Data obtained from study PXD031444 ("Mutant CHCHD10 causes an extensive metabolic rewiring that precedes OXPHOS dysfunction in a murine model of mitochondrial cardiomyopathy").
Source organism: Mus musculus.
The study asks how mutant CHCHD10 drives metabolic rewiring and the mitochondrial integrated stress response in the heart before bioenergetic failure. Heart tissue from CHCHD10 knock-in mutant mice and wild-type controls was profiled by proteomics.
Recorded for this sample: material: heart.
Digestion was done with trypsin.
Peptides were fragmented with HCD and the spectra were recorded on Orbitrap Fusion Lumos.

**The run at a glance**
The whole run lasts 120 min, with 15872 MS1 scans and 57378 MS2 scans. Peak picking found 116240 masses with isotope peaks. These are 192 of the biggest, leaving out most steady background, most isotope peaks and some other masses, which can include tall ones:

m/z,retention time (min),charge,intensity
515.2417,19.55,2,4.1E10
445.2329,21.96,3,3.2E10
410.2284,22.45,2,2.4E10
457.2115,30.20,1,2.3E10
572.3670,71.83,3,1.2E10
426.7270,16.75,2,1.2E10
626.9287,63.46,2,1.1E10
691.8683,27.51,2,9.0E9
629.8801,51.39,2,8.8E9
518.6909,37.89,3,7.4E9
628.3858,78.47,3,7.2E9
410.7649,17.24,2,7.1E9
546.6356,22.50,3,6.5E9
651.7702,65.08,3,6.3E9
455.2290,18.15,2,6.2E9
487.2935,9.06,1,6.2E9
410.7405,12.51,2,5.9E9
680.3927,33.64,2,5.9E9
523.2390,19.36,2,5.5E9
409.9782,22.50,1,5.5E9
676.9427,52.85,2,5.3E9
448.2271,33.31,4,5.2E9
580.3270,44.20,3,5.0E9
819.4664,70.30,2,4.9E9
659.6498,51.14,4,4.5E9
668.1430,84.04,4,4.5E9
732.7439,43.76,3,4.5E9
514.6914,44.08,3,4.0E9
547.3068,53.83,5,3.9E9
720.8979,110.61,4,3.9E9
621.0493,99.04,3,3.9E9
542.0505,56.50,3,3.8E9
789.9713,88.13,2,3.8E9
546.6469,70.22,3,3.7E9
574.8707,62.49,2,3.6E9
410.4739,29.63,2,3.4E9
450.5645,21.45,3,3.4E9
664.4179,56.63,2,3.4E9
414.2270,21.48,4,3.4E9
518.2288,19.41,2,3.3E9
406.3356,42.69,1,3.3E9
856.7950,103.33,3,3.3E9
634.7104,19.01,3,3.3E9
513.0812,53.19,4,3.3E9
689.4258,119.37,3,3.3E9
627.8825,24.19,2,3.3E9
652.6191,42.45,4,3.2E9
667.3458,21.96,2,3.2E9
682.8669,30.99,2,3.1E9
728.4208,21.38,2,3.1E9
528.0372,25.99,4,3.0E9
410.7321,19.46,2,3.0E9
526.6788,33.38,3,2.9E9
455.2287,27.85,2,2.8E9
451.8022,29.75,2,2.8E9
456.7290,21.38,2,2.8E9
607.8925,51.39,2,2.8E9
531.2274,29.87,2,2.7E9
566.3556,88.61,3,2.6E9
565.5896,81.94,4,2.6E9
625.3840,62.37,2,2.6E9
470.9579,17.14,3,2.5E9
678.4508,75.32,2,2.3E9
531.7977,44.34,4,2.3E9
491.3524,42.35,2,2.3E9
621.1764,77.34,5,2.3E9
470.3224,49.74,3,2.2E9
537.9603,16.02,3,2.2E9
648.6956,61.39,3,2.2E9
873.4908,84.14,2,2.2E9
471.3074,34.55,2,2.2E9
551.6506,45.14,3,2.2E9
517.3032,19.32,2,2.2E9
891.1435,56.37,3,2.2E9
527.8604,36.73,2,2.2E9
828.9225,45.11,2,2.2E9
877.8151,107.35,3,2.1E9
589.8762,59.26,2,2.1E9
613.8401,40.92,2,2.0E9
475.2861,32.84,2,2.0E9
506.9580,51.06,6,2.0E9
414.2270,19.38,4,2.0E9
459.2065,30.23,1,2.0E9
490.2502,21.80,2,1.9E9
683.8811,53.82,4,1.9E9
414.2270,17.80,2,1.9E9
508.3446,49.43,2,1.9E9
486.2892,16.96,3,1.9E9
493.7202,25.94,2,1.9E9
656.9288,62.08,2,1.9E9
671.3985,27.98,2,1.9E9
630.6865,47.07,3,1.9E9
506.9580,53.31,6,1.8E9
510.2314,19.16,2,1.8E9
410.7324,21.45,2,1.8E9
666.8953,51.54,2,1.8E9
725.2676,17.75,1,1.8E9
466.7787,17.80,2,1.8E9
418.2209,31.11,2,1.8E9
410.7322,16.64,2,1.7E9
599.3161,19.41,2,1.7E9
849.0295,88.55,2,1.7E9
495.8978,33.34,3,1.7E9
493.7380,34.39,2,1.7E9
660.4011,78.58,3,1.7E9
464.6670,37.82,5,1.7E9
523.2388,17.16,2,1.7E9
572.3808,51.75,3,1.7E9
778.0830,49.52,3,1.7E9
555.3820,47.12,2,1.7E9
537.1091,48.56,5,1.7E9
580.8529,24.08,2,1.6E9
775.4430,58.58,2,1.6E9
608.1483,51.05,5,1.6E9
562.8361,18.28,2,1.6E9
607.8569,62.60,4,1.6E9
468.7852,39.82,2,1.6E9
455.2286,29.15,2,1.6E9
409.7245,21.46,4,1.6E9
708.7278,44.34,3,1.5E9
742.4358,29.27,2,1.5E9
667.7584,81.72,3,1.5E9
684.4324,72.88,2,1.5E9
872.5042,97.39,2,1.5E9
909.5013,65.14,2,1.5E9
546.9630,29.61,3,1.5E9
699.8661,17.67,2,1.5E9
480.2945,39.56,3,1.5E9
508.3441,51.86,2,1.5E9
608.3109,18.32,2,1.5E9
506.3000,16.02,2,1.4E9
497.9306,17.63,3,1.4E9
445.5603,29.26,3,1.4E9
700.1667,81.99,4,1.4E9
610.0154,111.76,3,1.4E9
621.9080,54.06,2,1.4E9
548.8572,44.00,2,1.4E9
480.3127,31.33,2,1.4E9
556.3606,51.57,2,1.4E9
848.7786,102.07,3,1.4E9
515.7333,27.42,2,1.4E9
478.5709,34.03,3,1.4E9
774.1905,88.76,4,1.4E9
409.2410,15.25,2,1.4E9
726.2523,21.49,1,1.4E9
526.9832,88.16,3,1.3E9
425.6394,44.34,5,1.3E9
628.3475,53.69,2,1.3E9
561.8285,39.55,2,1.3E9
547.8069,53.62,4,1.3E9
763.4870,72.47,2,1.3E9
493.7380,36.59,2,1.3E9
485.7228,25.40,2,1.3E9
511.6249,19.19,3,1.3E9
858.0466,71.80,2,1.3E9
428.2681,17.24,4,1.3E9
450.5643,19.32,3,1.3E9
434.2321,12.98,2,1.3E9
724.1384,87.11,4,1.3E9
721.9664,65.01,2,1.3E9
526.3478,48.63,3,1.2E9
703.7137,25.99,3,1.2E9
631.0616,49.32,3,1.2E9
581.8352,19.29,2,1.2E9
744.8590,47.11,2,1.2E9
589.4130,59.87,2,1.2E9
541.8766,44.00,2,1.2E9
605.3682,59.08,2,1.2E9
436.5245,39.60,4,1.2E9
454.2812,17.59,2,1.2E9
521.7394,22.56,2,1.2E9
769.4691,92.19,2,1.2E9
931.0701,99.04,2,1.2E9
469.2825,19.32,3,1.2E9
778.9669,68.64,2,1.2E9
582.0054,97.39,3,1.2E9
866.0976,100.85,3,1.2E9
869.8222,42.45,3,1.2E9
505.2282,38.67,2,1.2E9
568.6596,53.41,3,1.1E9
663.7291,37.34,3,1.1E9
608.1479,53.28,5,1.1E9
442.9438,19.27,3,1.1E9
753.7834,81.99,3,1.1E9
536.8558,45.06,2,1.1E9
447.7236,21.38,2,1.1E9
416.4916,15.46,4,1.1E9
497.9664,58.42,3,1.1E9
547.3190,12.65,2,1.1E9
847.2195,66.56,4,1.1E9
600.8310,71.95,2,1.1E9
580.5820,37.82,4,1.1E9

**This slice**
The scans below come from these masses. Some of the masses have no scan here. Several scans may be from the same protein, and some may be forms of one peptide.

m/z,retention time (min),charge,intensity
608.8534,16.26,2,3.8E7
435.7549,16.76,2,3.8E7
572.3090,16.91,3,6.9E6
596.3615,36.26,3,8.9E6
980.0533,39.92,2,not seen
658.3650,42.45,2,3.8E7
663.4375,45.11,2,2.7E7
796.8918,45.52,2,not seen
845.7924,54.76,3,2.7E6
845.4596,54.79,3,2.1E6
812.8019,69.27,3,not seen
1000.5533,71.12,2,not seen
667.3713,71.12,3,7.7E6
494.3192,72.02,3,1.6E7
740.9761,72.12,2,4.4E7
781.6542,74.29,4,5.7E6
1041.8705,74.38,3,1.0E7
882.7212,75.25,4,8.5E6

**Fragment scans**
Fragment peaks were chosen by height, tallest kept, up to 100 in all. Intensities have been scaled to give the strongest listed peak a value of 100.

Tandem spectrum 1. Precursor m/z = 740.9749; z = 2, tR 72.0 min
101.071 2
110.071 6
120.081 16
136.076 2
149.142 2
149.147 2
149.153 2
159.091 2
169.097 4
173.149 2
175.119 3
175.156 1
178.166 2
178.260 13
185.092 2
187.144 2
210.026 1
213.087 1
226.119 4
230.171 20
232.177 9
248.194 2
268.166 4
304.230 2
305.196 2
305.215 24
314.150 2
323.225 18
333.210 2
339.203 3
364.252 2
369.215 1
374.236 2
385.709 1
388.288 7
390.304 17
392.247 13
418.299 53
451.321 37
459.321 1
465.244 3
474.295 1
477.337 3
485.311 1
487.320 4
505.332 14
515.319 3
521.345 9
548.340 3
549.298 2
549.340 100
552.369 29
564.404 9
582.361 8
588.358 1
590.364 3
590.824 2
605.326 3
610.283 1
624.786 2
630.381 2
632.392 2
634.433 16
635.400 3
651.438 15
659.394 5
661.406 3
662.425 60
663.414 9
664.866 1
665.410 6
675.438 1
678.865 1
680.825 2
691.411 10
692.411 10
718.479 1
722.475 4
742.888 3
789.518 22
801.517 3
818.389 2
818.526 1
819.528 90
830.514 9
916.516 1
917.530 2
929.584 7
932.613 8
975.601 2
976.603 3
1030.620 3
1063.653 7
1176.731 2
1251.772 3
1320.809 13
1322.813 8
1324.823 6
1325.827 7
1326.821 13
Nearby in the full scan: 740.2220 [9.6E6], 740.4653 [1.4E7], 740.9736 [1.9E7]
Proposed sequence: [TMTpro]-LMIPAVTK[TMTpro]
Confidence: 99%
Assigned peaks:
169.097 → int PA
268.166 → int PAV
305.215 → whole tag
369.215 → int PAVT
390.304 → a(1)+
418.299 → b(1)+
451.321 → y(1)+
521.345 → a(2)+
549.340 → b(2)+
552.369 → y(2)+
634.433 → a(3)+
651.438 → y(3)+
662.425 → b(3)+
722.475 → y(4)+
801.517 → y(5)-H2O+
819.528 → y(5)+
830.514 → b(5)+
929.584 → b(6)+
932.613 → y(6)+
1063.653 → y(7)+

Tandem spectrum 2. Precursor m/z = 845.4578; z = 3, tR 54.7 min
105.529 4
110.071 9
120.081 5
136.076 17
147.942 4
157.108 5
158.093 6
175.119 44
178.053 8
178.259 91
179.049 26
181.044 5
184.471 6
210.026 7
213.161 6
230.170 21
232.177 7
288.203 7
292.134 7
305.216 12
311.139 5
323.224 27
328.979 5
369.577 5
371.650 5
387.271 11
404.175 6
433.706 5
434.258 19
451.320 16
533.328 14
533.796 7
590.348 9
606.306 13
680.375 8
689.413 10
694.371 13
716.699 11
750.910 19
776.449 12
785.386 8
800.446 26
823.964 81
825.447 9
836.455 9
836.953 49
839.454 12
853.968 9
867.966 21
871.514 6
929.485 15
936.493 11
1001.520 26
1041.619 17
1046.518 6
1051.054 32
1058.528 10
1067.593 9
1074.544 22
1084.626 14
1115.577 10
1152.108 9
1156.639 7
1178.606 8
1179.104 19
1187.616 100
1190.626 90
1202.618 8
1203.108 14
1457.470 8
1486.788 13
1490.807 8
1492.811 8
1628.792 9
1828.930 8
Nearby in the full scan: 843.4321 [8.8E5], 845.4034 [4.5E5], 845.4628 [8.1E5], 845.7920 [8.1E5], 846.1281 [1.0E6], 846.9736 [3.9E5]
Proposed sequence: [TMTpro]-EVGVSISGSTVREEHFEVLR
Confidence: 99%
Assigned peaks:
110.071 → immonium H
120.081 → immonium F
157.108 → y(1)-H2O+
158.093 → y(1)-NH3+
175.119 → y(1)+
288.203 → y(2)+
305.216 → whole tag
387.271 → y(3)+
434.258 → b(1)+
533.328 → b(2)+
590.348 → b(3)+
689.413 → b(4)+
776.449 → b(5)+
800.446 → y(6)+
839.454 → precursor-H2O+++
867.966 → b(14)++
871.514 → b(6)-H2O+
929.485 → y(7)+
936.493 → b(15)++
1001.520 → y(18)++
1051.054 → y(19)++
1058.528 → y(8)+
1074.544 → b(17)++
1115.577 → b(18)-NH3++
1628.792 → y(14)-NH3+
1828.930 → y(16)-NH3+

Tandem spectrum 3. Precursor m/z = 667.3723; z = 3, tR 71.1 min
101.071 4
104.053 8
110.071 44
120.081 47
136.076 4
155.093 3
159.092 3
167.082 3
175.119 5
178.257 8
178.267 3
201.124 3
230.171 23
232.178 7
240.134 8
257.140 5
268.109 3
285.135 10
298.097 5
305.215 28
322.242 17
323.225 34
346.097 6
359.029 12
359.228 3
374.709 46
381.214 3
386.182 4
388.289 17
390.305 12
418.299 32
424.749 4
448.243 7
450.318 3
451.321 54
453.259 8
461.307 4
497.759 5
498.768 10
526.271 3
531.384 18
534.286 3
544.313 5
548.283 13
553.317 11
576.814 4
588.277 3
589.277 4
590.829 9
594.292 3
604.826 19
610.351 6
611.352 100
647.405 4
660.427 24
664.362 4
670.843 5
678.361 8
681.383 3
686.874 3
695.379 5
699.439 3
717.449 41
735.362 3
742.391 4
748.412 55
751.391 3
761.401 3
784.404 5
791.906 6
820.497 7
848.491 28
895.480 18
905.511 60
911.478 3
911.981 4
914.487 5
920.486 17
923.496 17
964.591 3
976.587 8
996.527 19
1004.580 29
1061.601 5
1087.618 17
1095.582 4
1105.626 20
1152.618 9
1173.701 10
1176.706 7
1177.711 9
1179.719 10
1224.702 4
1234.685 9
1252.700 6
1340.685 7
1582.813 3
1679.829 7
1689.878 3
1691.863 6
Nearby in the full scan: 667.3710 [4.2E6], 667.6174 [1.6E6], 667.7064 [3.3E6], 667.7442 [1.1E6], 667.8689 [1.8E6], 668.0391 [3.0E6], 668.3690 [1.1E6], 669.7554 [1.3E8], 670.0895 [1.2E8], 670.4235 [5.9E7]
Proposed sequence: [TMTpro]-ILEGMGVTFHC[Carbamidomethyl]K[TMTpro]
Confidence: 99%
Assigned peaks:
104.053 → immonium M
110.071 → immonium H
120.081 → immonium F
201.124 → int VT
257.140 → int FH-CO
285.135 → int FH
298.097 → int HC[Carbamidomethyl]
305.215 → whole tag
374.709 → y(3)++
386.182 → int TFH
390.305 → a(1)+
418.299 → b(1)+
448.243 → y(4)++
451.321 → y(1)+
498.768 → y(5)++
531.384 → b(2)+
576.814 → y(7)++
611.352 → y(2)+
660.427 → b(3)+
670.843 → y(9)++
695.379 → b(10)++
699.439 → b(4)-H2O+
717.449 → b(4)+
735.362 → y(10)++
748.412 → y(3)+
791.906 → y(11)++
820.497 → a(5)+
848.491 → b(5)+
895.480 → y(4)+
905.511 → b(6)+
976.587 → a(7)+
996.527 → y(5)+
1004.580 → b(7)+
1087.618 → b(8)-H2O+
1105.626 → b(8)+
1152.618 → y(7)+
1224.702 → a(9)+
1234.685 → b(9)-H2O+
1252.700 → b(9)+
1340.685 → y(9)+
1582.813 → y(11)+

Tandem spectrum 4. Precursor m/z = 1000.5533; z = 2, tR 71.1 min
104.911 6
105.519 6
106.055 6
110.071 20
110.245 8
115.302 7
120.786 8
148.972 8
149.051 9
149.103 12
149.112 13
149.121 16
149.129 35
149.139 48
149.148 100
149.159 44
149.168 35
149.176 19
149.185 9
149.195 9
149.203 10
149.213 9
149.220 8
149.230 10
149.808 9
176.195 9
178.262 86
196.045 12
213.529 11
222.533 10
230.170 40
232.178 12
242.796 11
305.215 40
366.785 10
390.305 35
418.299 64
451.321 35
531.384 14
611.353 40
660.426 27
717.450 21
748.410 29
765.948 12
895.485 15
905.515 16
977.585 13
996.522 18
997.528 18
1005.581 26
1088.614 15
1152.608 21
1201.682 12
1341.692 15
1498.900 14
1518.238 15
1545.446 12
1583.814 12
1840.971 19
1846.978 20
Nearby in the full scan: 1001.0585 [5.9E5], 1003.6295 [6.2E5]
Same neutral mass as scan 3, in a different charge state and at about the same time. Shared peaks include that scan's b(4)+, b(6)+, y(1)+, y(2)+, y(3)+, y(4)+, y(5)+ and y(7)+.
Proposed sequence: [TMTpro]-ILEGMGVTFHC[Carbamidomethyl]K[TMTpro]
Confidence: 99%
Assigned peaks:
110.071 → immonium H
305.215 → whole tag
390.305 → a(1)+
418.299 → b(1)+
451.321 → y(1)+
531.384 → b(2)+
611.353 → y(2)+
660.426 → b(3)+
717.450 → b(4)+
748.410 → y(3)+
895.485 → y(4)+
905.515 → b(6)+
996.522 → y(5)+
997.528 → y(5)+ iso1
1152.608 → y(7)+

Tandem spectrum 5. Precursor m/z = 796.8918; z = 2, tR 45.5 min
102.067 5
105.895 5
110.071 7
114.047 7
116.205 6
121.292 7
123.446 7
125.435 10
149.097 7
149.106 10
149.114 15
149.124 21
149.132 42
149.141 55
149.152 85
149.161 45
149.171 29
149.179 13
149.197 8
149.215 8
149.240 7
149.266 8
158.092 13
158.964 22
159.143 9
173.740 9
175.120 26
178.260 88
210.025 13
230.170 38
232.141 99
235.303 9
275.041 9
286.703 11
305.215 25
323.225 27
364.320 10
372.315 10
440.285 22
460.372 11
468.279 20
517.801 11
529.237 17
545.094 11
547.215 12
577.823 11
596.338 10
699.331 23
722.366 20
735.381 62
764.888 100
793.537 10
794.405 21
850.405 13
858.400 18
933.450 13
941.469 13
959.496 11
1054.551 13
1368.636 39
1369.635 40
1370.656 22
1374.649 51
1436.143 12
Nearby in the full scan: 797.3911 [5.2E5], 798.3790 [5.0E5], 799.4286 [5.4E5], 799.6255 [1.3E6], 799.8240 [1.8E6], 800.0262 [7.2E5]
Proposed sequence: [TMTpro]-YQM[Oxidation]DFLQDGR
Confidence: 99%
Assigned peaks:
158.092 → y(1)-NH3+
175.120 → y(1)+
232.141 → y(2)+
305.215 → whole tag
440.285 → a(1)+
468.279 → b(1)+
596.338 → b(2)+
735.381 → y(6)+
764.888 → precursor-CH4SO++
794.405 → b(4)-CH4SO+
850.405 → y(7)+
858.400 → b(4)+
933.450 → y(8)-CH4SO+
941.469 → b(5)-CH4SO+
1054.551 → b(6)-CH4SO+

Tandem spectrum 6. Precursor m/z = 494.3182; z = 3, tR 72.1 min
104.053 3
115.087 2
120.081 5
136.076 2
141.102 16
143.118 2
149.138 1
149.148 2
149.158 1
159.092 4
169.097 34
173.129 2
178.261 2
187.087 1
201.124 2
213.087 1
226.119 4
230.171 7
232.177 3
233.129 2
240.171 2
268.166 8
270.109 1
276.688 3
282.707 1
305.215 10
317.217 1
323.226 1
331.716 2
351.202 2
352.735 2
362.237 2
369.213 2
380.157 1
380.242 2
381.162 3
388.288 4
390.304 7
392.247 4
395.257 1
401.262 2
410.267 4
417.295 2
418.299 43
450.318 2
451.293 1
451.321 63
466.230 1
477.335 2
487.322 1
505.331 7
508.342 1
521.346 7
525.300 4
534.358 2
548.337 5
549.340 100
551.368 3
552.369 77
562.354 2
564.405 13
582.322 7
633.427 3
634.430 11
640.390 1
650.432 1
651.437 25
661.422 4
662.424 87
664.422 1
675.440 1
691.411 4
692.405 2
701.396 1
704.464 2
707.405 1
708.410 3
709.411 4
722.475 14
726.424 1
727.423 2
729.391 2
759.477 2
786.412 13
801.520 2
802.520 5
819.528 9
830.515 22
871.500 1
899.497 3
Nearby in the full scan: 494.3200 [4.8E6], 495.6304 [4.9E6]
The same neutral mass as scan 1, at another charge and at about the same time. Shared peaks include scan 1's b(2)+, b(3)+, b(5)+, y(1)+, y(2)+, y(3)+, y(4)+ and y(5)+.
Proposed sequence: [TMTpro]-LMIPAVTK[TMTpro]
Confidence: 99%
Assigned peaks:
104.053 → immonium M
141.102 → int PA-CO
169.097 → int PA
173.129 → int VT-CO
201.124 → int VT
268.166 → int PAV
276.688 → y(2)++
305.215 → whole tag
317.217 → y(3)-H2O++
352.735 → y(4)-H2O++
369.213 → int PAVT
390.304 → a(1)+
401.262 → y(5)-H2O++
410.267 → y(5)++
418.299 → b(1)+
451.321 → y(1)+
521.346 → a(2)+
534.358 → y(2)-H2O+
549.340 → b(2)+
552.369 → y(2)+
633.427 → y(3)-H2O+
634.430 → a(3)+
651.437 → y(3)+
662.424 → b(3)+
704.464 → y(4)-H2O+
722.475 → y(4)+
759.477 → b(4)+
801.520 → y(5)-H2O+
802.520 → a(5)+
819.528 → y(5)+
830.515 → b(5)+

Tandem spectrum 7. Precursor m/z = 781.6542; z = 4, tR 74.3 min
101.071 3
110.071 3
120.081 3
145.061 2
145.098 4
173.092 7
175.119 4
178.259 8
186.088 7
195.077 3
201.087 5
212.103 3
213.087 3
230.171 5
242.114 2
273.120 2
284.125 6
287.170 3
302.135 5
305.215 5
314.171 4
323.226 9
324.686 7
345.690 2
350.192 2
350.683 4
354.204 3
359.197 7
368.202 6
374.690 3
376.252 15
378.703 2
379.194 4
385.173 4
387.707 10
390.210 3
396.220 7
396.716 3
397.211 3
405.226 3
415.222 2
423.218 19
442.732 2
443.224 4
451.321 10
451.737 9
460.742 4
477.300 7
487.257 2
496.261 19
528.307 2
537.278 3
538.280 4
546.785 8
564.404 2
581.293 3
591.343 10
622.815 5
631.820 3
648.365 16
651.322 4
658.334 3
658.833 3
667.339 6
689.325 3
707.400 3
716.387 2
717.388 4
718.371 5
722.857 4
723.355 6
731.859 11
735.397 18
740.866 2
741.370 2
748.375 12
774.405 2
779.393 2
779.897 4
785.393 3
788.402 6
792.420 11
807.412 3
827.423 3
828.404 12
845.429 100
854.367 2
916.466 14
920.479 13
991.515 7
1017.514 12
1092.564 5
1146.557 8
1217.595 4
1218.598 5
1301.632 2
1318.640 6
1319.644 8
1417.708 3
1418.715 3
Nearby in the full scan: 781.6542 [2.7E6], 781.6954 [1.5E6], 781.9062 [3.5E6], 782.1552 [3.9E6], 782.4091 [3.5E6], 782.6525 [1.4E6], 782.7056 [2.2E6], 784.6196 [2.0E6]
Proposed sequence: [TMTpro]-ATNGSGQATSTAELLVTAETAPPNFSQR
Confidence: 99%
Assigned peaks:
101.071 → immonium Q
120.081 → immonium F
145.061 → int GS
145.098 → int AT-CO
173.092 → int AT
175.119 → y(1)+
186.088 → int GQ
201.087 → int AE
212.103 → int PN
273.120 → int TNG
284.125 → int TAE-H2O
302.135 → int TAE
305.215 → whole tag
314.171 → int AEL
374.690 → y(6)++
376.252 → b(1)+
390.210 → y(3)+
415.222 → int TAEL
423.218 → y(7)++
477.300 → b(2)+
537.278 → y(4)+
591.343 → b(3)+
648.365 → b(4)+
651.322 → y(5)+
707.400 → a(5)+
717.388 → b(5)-H2O+
718.371 → b(5)-NH3+
735.397 → b(5)+
748.375 → y(6)+
774.405 → b(6)-H2O+
792.420 → b(6)+
827.423 → y(7)-H2O+
828.404 → y(7)-NH3+
845.429 → y(7)+
916.466 → y(8)+
920.479 → b(7)+
991.515 → b(8)+
1017.514 → y(9)+
1092.564 → b(9)+
1146.557 → y(10)+
1217.595 → y(11)+
1218.598 → y(11)+ iso1
1318.640 → y(12)+
1319.644 → y(12)+ iso1
1417.708 → y(13)+
1418.715 → y(13)+ iso1

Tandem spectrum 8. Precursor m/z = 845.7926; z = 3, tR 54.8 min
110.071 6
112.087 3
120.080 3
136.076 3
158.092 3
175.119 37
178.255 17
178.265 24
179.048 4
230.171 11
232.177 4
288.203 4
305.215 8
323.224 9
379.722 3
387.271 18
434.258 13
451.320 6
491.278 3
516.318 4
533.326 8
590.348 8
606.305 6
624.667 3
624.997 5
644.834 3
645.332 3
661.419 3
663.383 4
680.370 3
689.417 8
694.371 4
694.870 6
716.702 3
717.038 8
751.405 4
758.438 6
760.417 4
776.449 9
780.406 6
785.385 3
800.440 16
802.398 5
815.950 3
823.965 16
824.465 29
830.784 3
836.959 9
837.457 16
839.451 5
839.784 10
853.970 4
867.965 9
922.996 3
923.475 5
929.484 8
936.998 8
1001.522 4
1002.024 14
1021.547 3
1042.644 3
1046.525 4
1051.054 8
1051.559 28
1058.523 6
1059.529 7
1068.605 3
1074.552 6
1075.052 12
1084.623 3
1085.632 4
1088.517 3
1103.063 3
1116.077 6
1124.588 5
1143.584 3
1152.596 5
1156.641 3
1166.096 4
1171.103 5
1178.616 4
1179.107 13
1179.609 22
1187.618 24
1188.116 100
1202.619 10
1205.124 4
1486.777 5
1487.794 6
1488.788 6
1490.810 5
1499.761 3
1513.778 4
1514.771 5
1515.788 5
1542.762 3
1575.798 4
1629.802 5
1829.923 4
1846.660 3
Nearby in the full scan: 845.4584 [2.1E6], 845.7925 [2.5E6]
Proposed sequence: [TMTpro]-EVGVSISGSTVREEHFEVLR picked at isotope +1
Confidence: 99%
Assigned peaks:
110.071 → immonium H
112.087 → immonium R-NH3
120.080 → immonium F
158.092 → y(1)-NH3+
175.119 → y(1)+
288.203 → y(2)+
305.215 → whole tag
387.271 → y(3)+
434.258 → b(1)+
516.318 → y(4)+
533.326 → b(2)+
590.348 → b(3)+
661.419 → a(4)+
663.383 → y(5)+
689.417 → b(4)+
758.438 → b(5)-H2O+
776.449 → b(5)+
800.440 → y(6)+
839.451 → precursor-H2O+++
839.784 → precursor-NH3+++
867.965 → b(14)++
923.475 → y(16)++
929.484 → y(7)+
1001.522 → y(18)++
1002.024 → y(18)++ iso1
1051.054 → y(19)++
1051.559 → y(19)++ iso1
1058.523 → y(8)+
1059.529 → y(8)+ iso1
1074.552 → b(17)++
1075.052 → b(17)++ iso1

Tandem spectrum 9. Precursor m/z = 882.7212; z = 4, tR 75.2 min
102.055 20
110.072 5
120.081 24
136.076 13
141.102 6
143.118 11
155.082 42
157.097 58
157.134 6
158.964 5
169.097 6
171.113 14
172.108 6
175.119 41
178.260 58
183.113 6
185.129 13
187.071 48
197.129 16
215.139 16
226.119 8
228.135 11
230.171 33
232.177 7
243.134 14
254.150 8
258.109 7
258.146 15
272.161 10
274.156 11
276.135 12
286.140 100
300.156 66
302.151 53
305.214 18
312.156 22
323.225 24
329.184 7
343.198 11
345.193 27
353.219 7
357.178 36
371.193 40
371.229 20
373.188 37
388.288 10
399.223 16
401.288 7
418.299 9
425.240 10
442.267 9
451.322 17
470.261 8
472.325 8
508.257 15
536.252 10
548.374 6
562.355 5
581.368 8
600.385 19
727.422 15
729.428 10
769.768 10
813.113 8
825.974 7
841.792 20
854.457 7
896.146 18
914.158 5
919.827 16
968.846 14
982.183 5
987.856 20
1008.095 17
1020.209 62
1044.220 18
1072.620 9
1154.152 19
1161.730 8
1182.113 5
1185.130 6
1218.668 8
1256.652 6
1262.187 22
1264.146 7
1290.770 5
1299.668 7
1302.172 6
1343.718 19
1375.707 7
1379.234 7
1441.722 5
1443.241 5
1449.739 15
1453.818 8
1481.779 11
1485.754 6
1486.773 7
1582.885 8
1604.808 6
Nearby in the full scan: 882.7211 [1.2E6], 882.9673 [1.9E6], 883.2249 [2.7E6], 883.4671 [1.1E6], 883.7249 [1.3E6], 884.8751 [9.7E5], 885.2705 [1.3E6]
Proposed sequence: VGEIAPGFAYSEYEK[TMTpro]EYEK[TMTpro]EQALIR
Confidence: 99%
Assigned peaks:
102.055 → immonium E
120.081 → immonium F
136.076 → immonium Y
157.097 → b(2)+
175.119 → y(1)+
226.119 → int APG
258.146 → a(3)+
276.135 → int GFA
286.140 → b(3)+
300.156 → int GEI
302.151 → int PGF
305.214 → whole tag
371.193 → int GEIA
371.229 → a(4)+
373.188 → int APGF
399.223 → b(4)+
401.288 → y(3)+
442.267 → a(5)+
470.261 → b(5)+
472.325 → y(4)+
536.252 → int PGFAY
581.368 → y(7)++
600.385 → y(5)+
727.422 → y(9)++
729.428 → y(6)+
769.768 → y(13)+++
841.792 → y(15)+++
854.457 → int EYEK[TMTpro]
896.146 → y(16)+++
919.827 → y(17)+++
968.846 → y(18)+++
987.856 → y(19)+++
1008.095 → y(11)++
1020.209 → y(20)+++
1072.620 → y(12)++
1154.152 → y(13)++
1161.730 → y(7)+
1218.668 → y(14)++
1262.187 → y(15)++
1290.770 → y(8)+
1343.718 → y(16)++
1379.234 → y(17)++
1582.885 → y(10)+

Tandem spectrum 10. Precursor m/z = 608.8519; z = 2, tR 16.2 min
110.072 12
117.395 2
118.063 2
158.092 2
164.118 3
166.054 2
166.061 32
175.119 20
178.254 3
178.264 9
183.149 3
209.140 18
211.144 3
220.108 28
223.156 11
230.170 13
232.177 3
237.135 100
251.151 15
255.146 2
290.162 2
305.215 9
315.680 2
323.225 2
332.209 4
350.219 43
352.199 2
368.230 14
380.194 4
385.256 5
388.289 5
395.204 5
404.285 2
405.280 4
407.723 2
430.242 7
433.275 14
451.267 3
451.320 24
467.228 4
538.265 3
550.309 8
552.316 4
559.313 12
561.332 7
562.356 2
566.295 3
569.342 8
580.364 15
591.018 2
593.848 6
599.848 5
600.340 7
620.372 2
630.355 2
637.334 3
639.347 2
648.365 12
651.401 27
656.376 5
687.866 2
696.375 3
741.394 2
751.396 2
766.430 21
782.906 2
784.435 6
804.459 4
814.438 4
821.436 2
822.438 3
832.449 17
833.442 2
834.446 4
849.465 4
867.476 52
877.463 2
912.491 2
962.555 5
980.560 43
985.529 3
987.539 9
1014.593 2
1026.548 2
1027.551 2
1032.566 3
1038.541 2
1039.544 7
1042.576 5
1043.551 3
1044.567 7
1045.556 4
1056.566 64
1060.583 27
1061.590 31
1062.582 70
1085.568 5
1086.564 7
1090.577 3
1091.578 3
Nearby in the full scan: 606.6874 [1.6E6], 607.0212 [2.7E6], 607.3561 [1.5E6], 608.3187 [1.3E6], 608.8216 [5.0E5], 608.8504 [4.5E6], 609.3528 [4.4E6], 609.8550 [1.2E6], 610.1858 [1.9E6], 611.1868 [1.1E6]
Proposed sequence: [TMTpro]-QQSPSPIR
Confidence: 98%
Assigned peaks:
158.092 → y(1)-NH3+
175.119 → y(1)+
305.215 → whole tag
368.230 → y(3)-NH3+
385.256 → y(3)+
405.280 → a(1)+
433.275 → b(1)+
552.316 → y(5)-NH3+
561.332 → b(2)+
569.342 → y(5)+
599.848 → precursor-H2O++
600.340 → precursor-NH3++
620.372 → a(3)+
630.355 → b(3)-H2O+
639.347 → y(6)-NH3+
648.365 → b(3)+
656.376 → y(6)+
766.430 → y(7)-H2O+
784.435 → y(7)+
804.459 → a(5)+
814.438 → b(5)-H2O+
832.449 → b(5)+
1014.593 → a(7)+
1042.576 → b(7)+

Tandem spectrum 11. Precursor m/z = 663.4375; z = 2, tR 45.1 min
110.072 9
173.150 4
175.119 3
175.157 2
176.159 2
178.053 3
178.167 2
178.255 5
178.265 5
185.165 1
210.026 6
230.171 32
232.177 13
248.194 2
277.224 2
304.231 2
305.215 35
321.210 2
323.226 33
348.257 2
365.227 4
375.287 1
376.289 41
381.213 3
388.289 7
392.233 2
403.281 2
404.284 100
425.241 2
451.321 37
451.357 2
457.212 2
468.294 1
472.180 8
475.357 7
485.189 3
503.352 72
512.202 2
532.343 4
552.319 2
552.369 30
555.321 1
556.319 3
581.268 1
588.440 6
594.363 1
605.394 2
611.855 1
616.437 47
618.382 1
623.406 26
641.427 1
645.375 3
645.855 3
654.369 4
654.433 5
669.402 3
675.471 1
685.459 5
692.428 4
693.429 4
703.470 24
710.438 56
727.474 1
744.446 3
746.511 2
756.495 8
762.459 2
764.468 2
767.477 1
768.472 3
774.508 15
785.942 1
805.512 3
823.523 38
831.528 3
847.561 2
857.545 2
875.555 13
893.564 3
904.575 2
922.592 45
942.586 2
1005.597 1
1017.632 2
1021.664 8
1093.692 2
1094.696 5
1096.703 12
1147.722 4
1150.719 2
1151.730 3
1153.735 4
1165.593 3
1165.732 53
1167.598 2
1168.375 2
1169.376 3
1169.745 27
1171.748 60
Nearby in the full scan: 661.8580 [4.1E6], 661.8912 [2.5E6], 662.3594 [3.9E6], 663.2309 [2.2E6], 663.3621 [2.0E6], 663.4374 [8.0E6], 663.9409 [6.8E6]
Proposed sequence: [TMTpro]-VVISATK[TMTpro]
Confidence: 99%
Assigned peaks:
305.215 → whole tag
376.289 → a(1)+
404.284 → b(1)+
451.321 → y(1)+
475.357 → a(2)+
503.352 → b(2)+
552.369 → y(2)+
588.440 → a(3)+
605.394 → y(3)-H2O+
616.437 → b(3)+
623.406 → y(3)+
654.433 → precursor-H2O++
675.471 → a(4)+
685.459 → b(4)-H2O+
692.428 → y(4)-H2O+
703.470 → b(4)+
710.438 → y(4)+
746.511 → a(5)+
756.495 → b(5)-H2O+
774.508 → b(5)+
805.512 → y(5)-H2O+
823.523 → y(5)+
847.561 → a(6)+
857.545 → b(6)-H2O+
875.555 → b(6)+
904.575 → y(6)-H2O+
922.592 → y(6)+

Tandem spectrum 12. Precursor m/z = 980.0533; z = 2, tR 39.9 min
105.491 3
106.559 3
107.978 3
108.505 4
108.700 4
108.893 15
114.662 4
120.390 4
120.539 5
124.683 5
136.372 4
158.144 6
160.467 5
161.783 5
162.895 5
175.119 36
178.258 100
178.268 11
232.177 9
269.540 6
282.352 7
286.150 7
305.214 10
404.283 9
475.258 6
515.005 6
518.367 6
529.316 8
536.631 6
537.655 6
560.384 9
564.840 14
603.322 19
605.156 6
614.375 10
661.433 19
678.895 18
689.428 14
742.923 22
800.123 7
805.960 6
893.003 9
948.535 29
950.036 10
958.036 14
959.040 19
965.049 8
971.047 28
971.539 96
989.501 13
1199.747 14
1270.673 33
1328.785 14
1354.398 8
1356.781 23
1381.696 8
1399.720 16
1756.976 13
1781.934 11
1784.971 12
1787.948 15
Proposed sequence: [TMTpro]-VREPAISAVEQTAQR
Confidence: 99%
Assigned peaks:
175.119 → y(1)+
286.150 → y(2)-NH3+
305.214 → whole tag
404.283 → b(1)+
475.258 → y(4)+
529.316 → b(7)++
560.384 → b(2)+
564.840 → b(8)++
603.322 → y(5)+
614.375 → b(9)++
661.433 → a(3)+
678.895 → b(10)++
689.428 → b(3)+
742.923 → b(11)++
893.003 → b(14)++
971.047 → precursor-H2O++
971.539 → precursor-NH3++
989.501 → y(9)+
1270.673 → y(12)+
1328.785 → a(10)+
1356.781 → b(10)+
1381.696 → y(13)-H2O+
1399.720 → y(13)+
1784.971 → b(14)+

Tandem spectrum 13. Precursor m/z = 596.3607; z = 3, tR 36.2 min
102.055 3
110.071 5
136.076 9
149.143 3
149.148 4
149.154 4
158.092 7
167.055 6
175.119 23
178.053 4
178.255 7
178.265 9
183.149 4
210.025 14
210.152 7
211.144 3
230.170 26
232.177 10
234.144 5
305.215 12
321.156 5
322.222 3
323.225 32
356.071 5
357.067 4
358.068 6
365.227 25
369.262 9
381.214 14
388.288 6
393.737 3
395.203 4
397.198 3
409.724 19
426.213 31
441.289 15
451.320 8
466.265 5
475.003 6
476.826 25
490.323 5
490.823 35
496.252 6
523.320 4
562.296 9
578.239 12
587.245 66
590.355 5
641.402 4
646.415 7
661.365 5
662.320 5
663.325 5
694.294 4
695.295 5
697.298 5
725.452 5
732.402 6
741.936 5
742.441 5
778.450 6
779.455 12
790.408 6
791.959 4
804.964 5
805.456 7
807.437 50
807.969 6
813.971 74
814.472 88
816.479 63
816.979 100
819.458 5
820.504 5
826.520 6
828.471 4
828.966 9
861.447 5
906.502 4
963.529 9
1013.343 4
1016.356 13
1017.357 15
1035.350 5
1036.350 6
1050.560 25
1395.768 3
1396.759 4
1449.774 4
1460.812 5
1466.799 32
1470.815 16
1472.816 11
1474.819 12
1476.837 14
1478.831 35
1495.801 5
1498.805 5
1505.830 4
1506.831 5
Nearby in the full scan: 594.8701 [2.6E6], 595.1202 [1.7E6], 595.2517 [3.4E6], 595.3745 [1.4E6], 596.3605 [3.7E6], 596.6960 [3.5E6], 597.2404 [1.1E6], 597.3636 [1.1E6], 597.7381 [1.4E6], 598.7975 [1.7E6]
Proposed sequence: [TMTpro]-K[TMTpro]SGVPLTTGYR
Confidence: 99%
Assigned peaks:
136.076 → immonium Y
158.092 → y(1)-NH3+
175.119 → y(1)+
305.215 → whole tag
321.156 → y(2)-NH3+
369.262 → b(1)++
395.203 → y(3)+
441.289 → b(3)++
490.823 → b(4)++
496.252 → y(4)+
590.355 → precursor-H2O+++
646.415 → b(7)++
725.452 → b(9)++
790.408 → y(7)-NH3+
807.437 → y(7)+
906.502 → y(8)+
963.529 → y(9)+
1050.560 → y(10)+

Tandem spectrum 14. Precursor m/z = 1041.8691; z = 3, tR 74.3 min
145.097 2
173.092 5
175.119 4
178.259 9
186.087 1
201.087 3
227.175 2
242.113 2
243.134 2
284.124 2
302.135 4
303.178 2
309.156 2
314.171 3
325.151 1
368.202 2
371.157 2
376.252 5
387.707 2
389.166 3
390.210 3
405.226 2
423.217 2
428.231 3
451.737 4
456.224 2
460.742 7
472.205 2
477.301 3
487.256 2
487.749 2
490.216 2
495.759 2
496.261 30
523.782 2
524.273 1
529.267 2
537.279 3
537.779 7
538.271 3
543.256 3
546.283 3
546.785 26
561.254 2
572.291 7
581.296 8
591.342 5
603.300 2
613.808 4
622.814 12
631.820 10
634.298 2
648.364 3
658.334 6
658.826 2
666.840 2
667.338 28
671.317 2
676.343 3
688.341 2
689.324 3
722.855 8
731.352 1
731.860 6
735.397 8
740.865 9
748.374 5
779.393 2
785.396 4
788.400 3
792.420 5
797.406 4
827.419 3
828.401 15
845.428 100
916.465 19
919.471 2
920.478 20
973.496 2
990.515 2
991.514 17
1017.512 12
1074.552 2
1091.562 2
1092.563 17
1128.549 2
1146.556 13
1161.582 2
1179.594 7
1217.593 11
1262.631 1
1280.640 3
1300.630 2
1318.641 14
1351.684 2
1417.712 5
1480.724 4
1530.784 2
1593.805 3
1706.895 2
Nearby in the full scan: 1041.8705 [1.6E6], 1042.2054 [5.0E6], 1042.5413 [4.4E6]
The same neutral mass as scan 7, at another charge and at about the same time. Shared peaks include scan 7's y(7)+, y(7)++, y(8)+, y(9)+, y(10)+, y(11)+, y(12)+ and y(13)+.
Proposed sequence: [TMTpro]-ATNGSGQATSTAELLVTAETAPPNFSQR
Confidence: 99%
Assigned peaks:
145.097 → int AT-CO
173.092 → int AT
175.119 → y(1)+
186.087 → int GQ
201.087 → int AE
227.175 → int LL
243.134 → int EL
284.124 → int TAE-H2O
302.135 → int TAE
303.178 → y(2)+
309.156 → int PPN
314.171 → int AEL
376.252 → b(1)+
389.166 → int STAE
390.210 → y(3)+
423.217 → y(7)++
456.224 → int PPNF
477.301 → b(2)+
537.279 → y(4)+
543.256 → int PPNFS
591.342 → b(3)+
634.298 → y(5)-NH3+
648.364 → b(4)+
671.317 → int PPNFSQ
731.352 → y(6)-NH3+
735.397 → b(5)+
748.374 → y(6)+
792.420 → b(6)+
827.419 → y(7)-H2O+
828.401 → y(7)-NH3+
845.428 → y(7)+
916.465 → y(8)+
920.478 → b(7)+
973.496 → b(8)-H2O+
991.514 → b(8)+
1017.512 → y(9)+
1074.552 → b(9)-H2O+
1092.563 → b(9)+
1128.549 → y(10)-H2O+
1146.556 → y(10)+
1161.582 → b(10)-H2O+
1179.594 → b(10)+
1217.593 → y(11)+
1262.631 → b(11)-H2O+
1280.640 → b(11)+
1300.630 → y(12)-H2O+
1318.641 → y(12)+
1351.684 → b(12)+
1417.712 → y(13)+
1480.724 → b(13)+
1530.784 → y(14)+
1593.805 → b(14)+
1706.895 → b(15)+

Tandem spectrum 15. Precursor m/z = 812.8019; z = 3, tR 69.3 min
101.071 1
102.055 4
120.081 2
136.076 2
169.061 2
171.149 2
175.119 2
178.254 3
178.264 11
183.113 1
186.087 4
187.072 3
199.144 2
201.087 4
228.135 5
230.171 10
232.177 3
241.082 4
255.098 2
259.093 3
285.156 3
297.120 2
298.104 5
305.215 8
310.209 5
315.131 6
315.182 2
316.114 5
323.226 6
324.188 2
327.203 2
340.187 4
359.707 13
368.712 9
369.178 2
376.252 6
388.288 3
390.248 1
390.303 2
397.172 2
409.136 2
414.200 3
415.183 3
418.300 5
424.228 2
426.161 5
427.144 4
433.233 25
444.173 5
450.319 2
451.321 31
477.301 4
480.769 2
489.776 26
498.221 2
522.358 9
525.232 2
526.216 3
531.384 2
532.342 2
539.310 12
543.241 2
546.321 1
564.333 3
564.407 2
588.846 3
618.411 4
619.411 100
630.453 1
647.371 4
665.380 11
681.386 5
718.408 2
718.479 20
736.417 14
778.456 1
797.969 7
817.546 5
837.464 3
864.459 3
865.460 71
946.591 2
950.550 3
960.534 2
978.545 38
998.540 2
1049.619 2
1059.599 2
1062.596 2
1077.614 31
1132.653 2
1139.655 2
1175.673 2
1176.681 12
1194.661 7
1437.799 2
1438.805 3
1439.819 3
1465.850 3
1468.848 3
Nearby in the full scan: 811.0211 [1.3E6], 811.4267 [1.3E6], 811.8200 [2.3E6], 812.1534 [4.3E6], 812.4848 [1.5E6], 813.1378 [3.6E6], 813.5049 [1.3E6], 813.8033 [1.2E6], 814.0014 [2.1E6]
Proposed sequence: [TMTpro]-ATSTAELVVQGEEVVPAK[TMTpro]
Confidence: 99%
Assigned peaks:
101.071 → immonium Q
102.055 → immonium E
169.061 → int GE-H2O
171.149 → int VV-CO
186.087 → int QG
187.072 → int GE
199.144 → int VV
201.087 → int AE
228.135 → int VQ
241.082 → int EE-H2O
259.093 → int EE
285.156 → int VQG
297.120 → int QGE-H2O
298.104 → int GEE-H2O
305.215 → whole tag
310.209 → y(3)++
315.131 → int QGE
316.114 → int GEE
327.203 → int VVQ
376.252 → b(1)+
414.200 → int VQGE
415.183 → int GEEV
444.173 → int QGEE
451.321 → y(1)+
477.301 → b(2)+
522.358 → y(2)+
546.321 → b(3)-H2O+
564.333 → b(3)+
619.411 → y(3)+
647.371 → b(4)-H2O+
665.380 → b(4)+
718.408 → b(5)-H2O+
718.479 → y(4)+
736.417 → b(5)+
817.546 → y(5)+
837.464 → a(6)+
865.460 → b(6)+
946.591 → y(6)+
950.550 → a(7)+
960.534 → b(7)-H2O+
978.545 → b(7)+
1049.619 → a(8)+
1059.599 → b(8)-H2O+
1077.614 → b(8)+
1132.653 → y(8)+
1176.681 → b(9)+

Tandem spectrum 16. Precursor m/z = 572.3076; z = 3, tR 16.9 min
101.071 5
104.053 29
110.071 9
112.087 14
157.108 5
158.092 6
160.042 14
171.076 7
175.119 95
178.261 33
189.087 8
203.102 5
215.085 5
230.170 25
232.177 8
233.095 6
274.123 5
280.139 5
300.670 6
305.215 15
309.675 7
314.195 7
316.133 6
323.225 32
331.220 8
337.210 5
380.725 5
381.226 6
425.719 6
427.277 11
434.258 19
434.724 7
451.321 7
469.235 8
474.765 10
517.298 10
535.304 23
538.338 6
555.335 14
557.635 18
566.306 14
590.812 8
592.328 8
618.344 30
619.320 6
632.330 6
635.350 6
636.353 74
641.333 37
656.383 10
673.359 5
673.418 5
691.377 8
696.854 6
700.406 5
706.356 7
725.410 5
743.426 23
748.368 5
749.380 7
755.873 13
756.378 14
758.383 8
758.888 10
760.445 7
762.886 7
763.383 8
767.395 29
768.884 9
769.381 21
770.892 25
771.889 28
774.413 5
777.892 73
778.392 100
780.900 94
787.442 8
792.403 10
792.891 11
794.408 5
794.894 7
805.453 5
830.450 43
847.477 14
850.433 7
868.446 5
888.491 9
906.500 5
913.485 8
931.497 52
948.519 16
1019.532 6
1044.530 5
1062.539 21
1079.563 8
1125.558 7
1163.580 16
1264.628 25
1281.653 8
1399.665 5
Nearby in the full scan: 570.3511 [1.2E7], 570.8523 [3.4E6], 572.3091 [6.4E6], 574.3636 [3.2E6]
Proposed sequence: [TMTpro]-ETTMTSSTQIRR
Confidence: 99%
Assigned peaks:
101.071 → immonium Q
104.053 → immonium M
112.087 → immonium R-NH3
157.108 → y(1)-H2O+
158.092 → y(1)-NH3+
171.076 → int TS-H2O
175.119 → y(1)+
189.087 → int TS
203.102 → int TT
215.085 → int TM-H2O
233.095 → int TM
305.215 → whole tag
314.195 → y(2)-NH3+
331.220 → y(2)+
337.210 → y(5)++
380.725 → y(6)++
427.277 → y(3)-NH3+
434.258 → b(1)+
474.765 → y(8)++
517.298 → b(2)-H2O+
535.304 → b(2)+
555.335 → y(4)-NH3+
566.306 → precursor-H2O+++
590.812 → y(10)++
618.344 → b(3)-H2O+
632.330 → y(11)-H2O++
636.353 → b(3)+
641.333 → y(11)++
656.383 → y(5)-NH3+
673.418 → y(5)+
749.380 → b(4)-H2O+
760.445 → y(6)+
767.395 → b(4)+
830.450 → y(7)-NH3+
847.477 → y(7)+
850.433 → b(5)-H2O+
868.446 → b(5)+
931.497 → y(8)-NH3+
948.519 → y(8)+
1062.539 → y(9)-NH3+
1079.563 → y(9)+
1163.580 → y(10)-NH3+
1264.628 → y(11)-NH3+
1281.653 → y(11)+

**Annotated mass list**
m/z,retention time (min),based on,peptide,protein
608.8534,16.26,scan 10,[TMTpro]-QQSPSPIR,Ttn
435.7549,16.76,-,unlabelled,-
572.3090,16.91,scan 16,[TMTpro]-ETTMTSSTQIRR,Ttn
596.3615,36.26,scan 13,[TMTpro]-K[TMTpro]SGVPLTTGYR,Ttn
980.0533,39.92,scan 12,[TMTpro]-VREPAISAVEQTAQR,Ttn
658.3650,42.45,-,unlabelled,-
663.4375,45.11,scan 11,[TMTpro]-VVISATK[TMTpro],Ttn
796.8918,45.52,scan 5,[TMTpro]-YQM[Oxidation]DFLQDGR,Ttn
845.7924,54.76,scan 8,[TMTpro]-EVGVSISGSTVREEHFEVLR picked at isotope +1,Ttn
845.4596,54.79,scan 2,[TMTpro]-EVGVSISGSTVREEHFEVLR,Ttn
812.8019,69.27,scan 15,[TMTpro]-ATSTAELVVQGEEVVPAK[TMTpro],Ttn
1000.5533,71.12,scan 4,[TMTpro]-ILEGMGVTFHC[Carbamidomethyl]K[TMTpro],Ttn
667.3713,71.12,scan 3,[TMTpro]-ILEGMGVTFHC[Carbamidomethyl]K[TMTpro],Ttn
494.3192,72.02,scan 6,[TMTpro]-LMIPAVTK[TMTpro],Ttn
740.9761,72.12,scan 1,[TMTpro]-LMIPAVTK[TMTpro],Ttn
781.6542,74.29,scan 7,[TMTpro]-ATNGSGQATSTAELLVTAETAPPNFSQR,Ttn
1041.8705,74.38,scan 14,[TMTpro]-ATNGSGQATSTAELLVTAETAPPNFSQR,Ttn
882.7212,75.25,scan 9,VGEIAPGFAYSEYEK[TMTpro]EYEK[TMTpro]EQALIR,Ttn

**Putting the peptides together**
- Scans 1, 2, 3, 4, 5, 6, 7, 8, 9, 10, 11, 12, 13, 14, 15 and 16: 12 peptides of Titin (Ttn, A2ASS6). These scans cover residues 65-72, 82-109, 185-202, 279-286, 360-371, 437-451, 524-530, 904-923, 1119-1129, 1204-1228, 1304-1315 and 1339-1348 of its 35213 residues.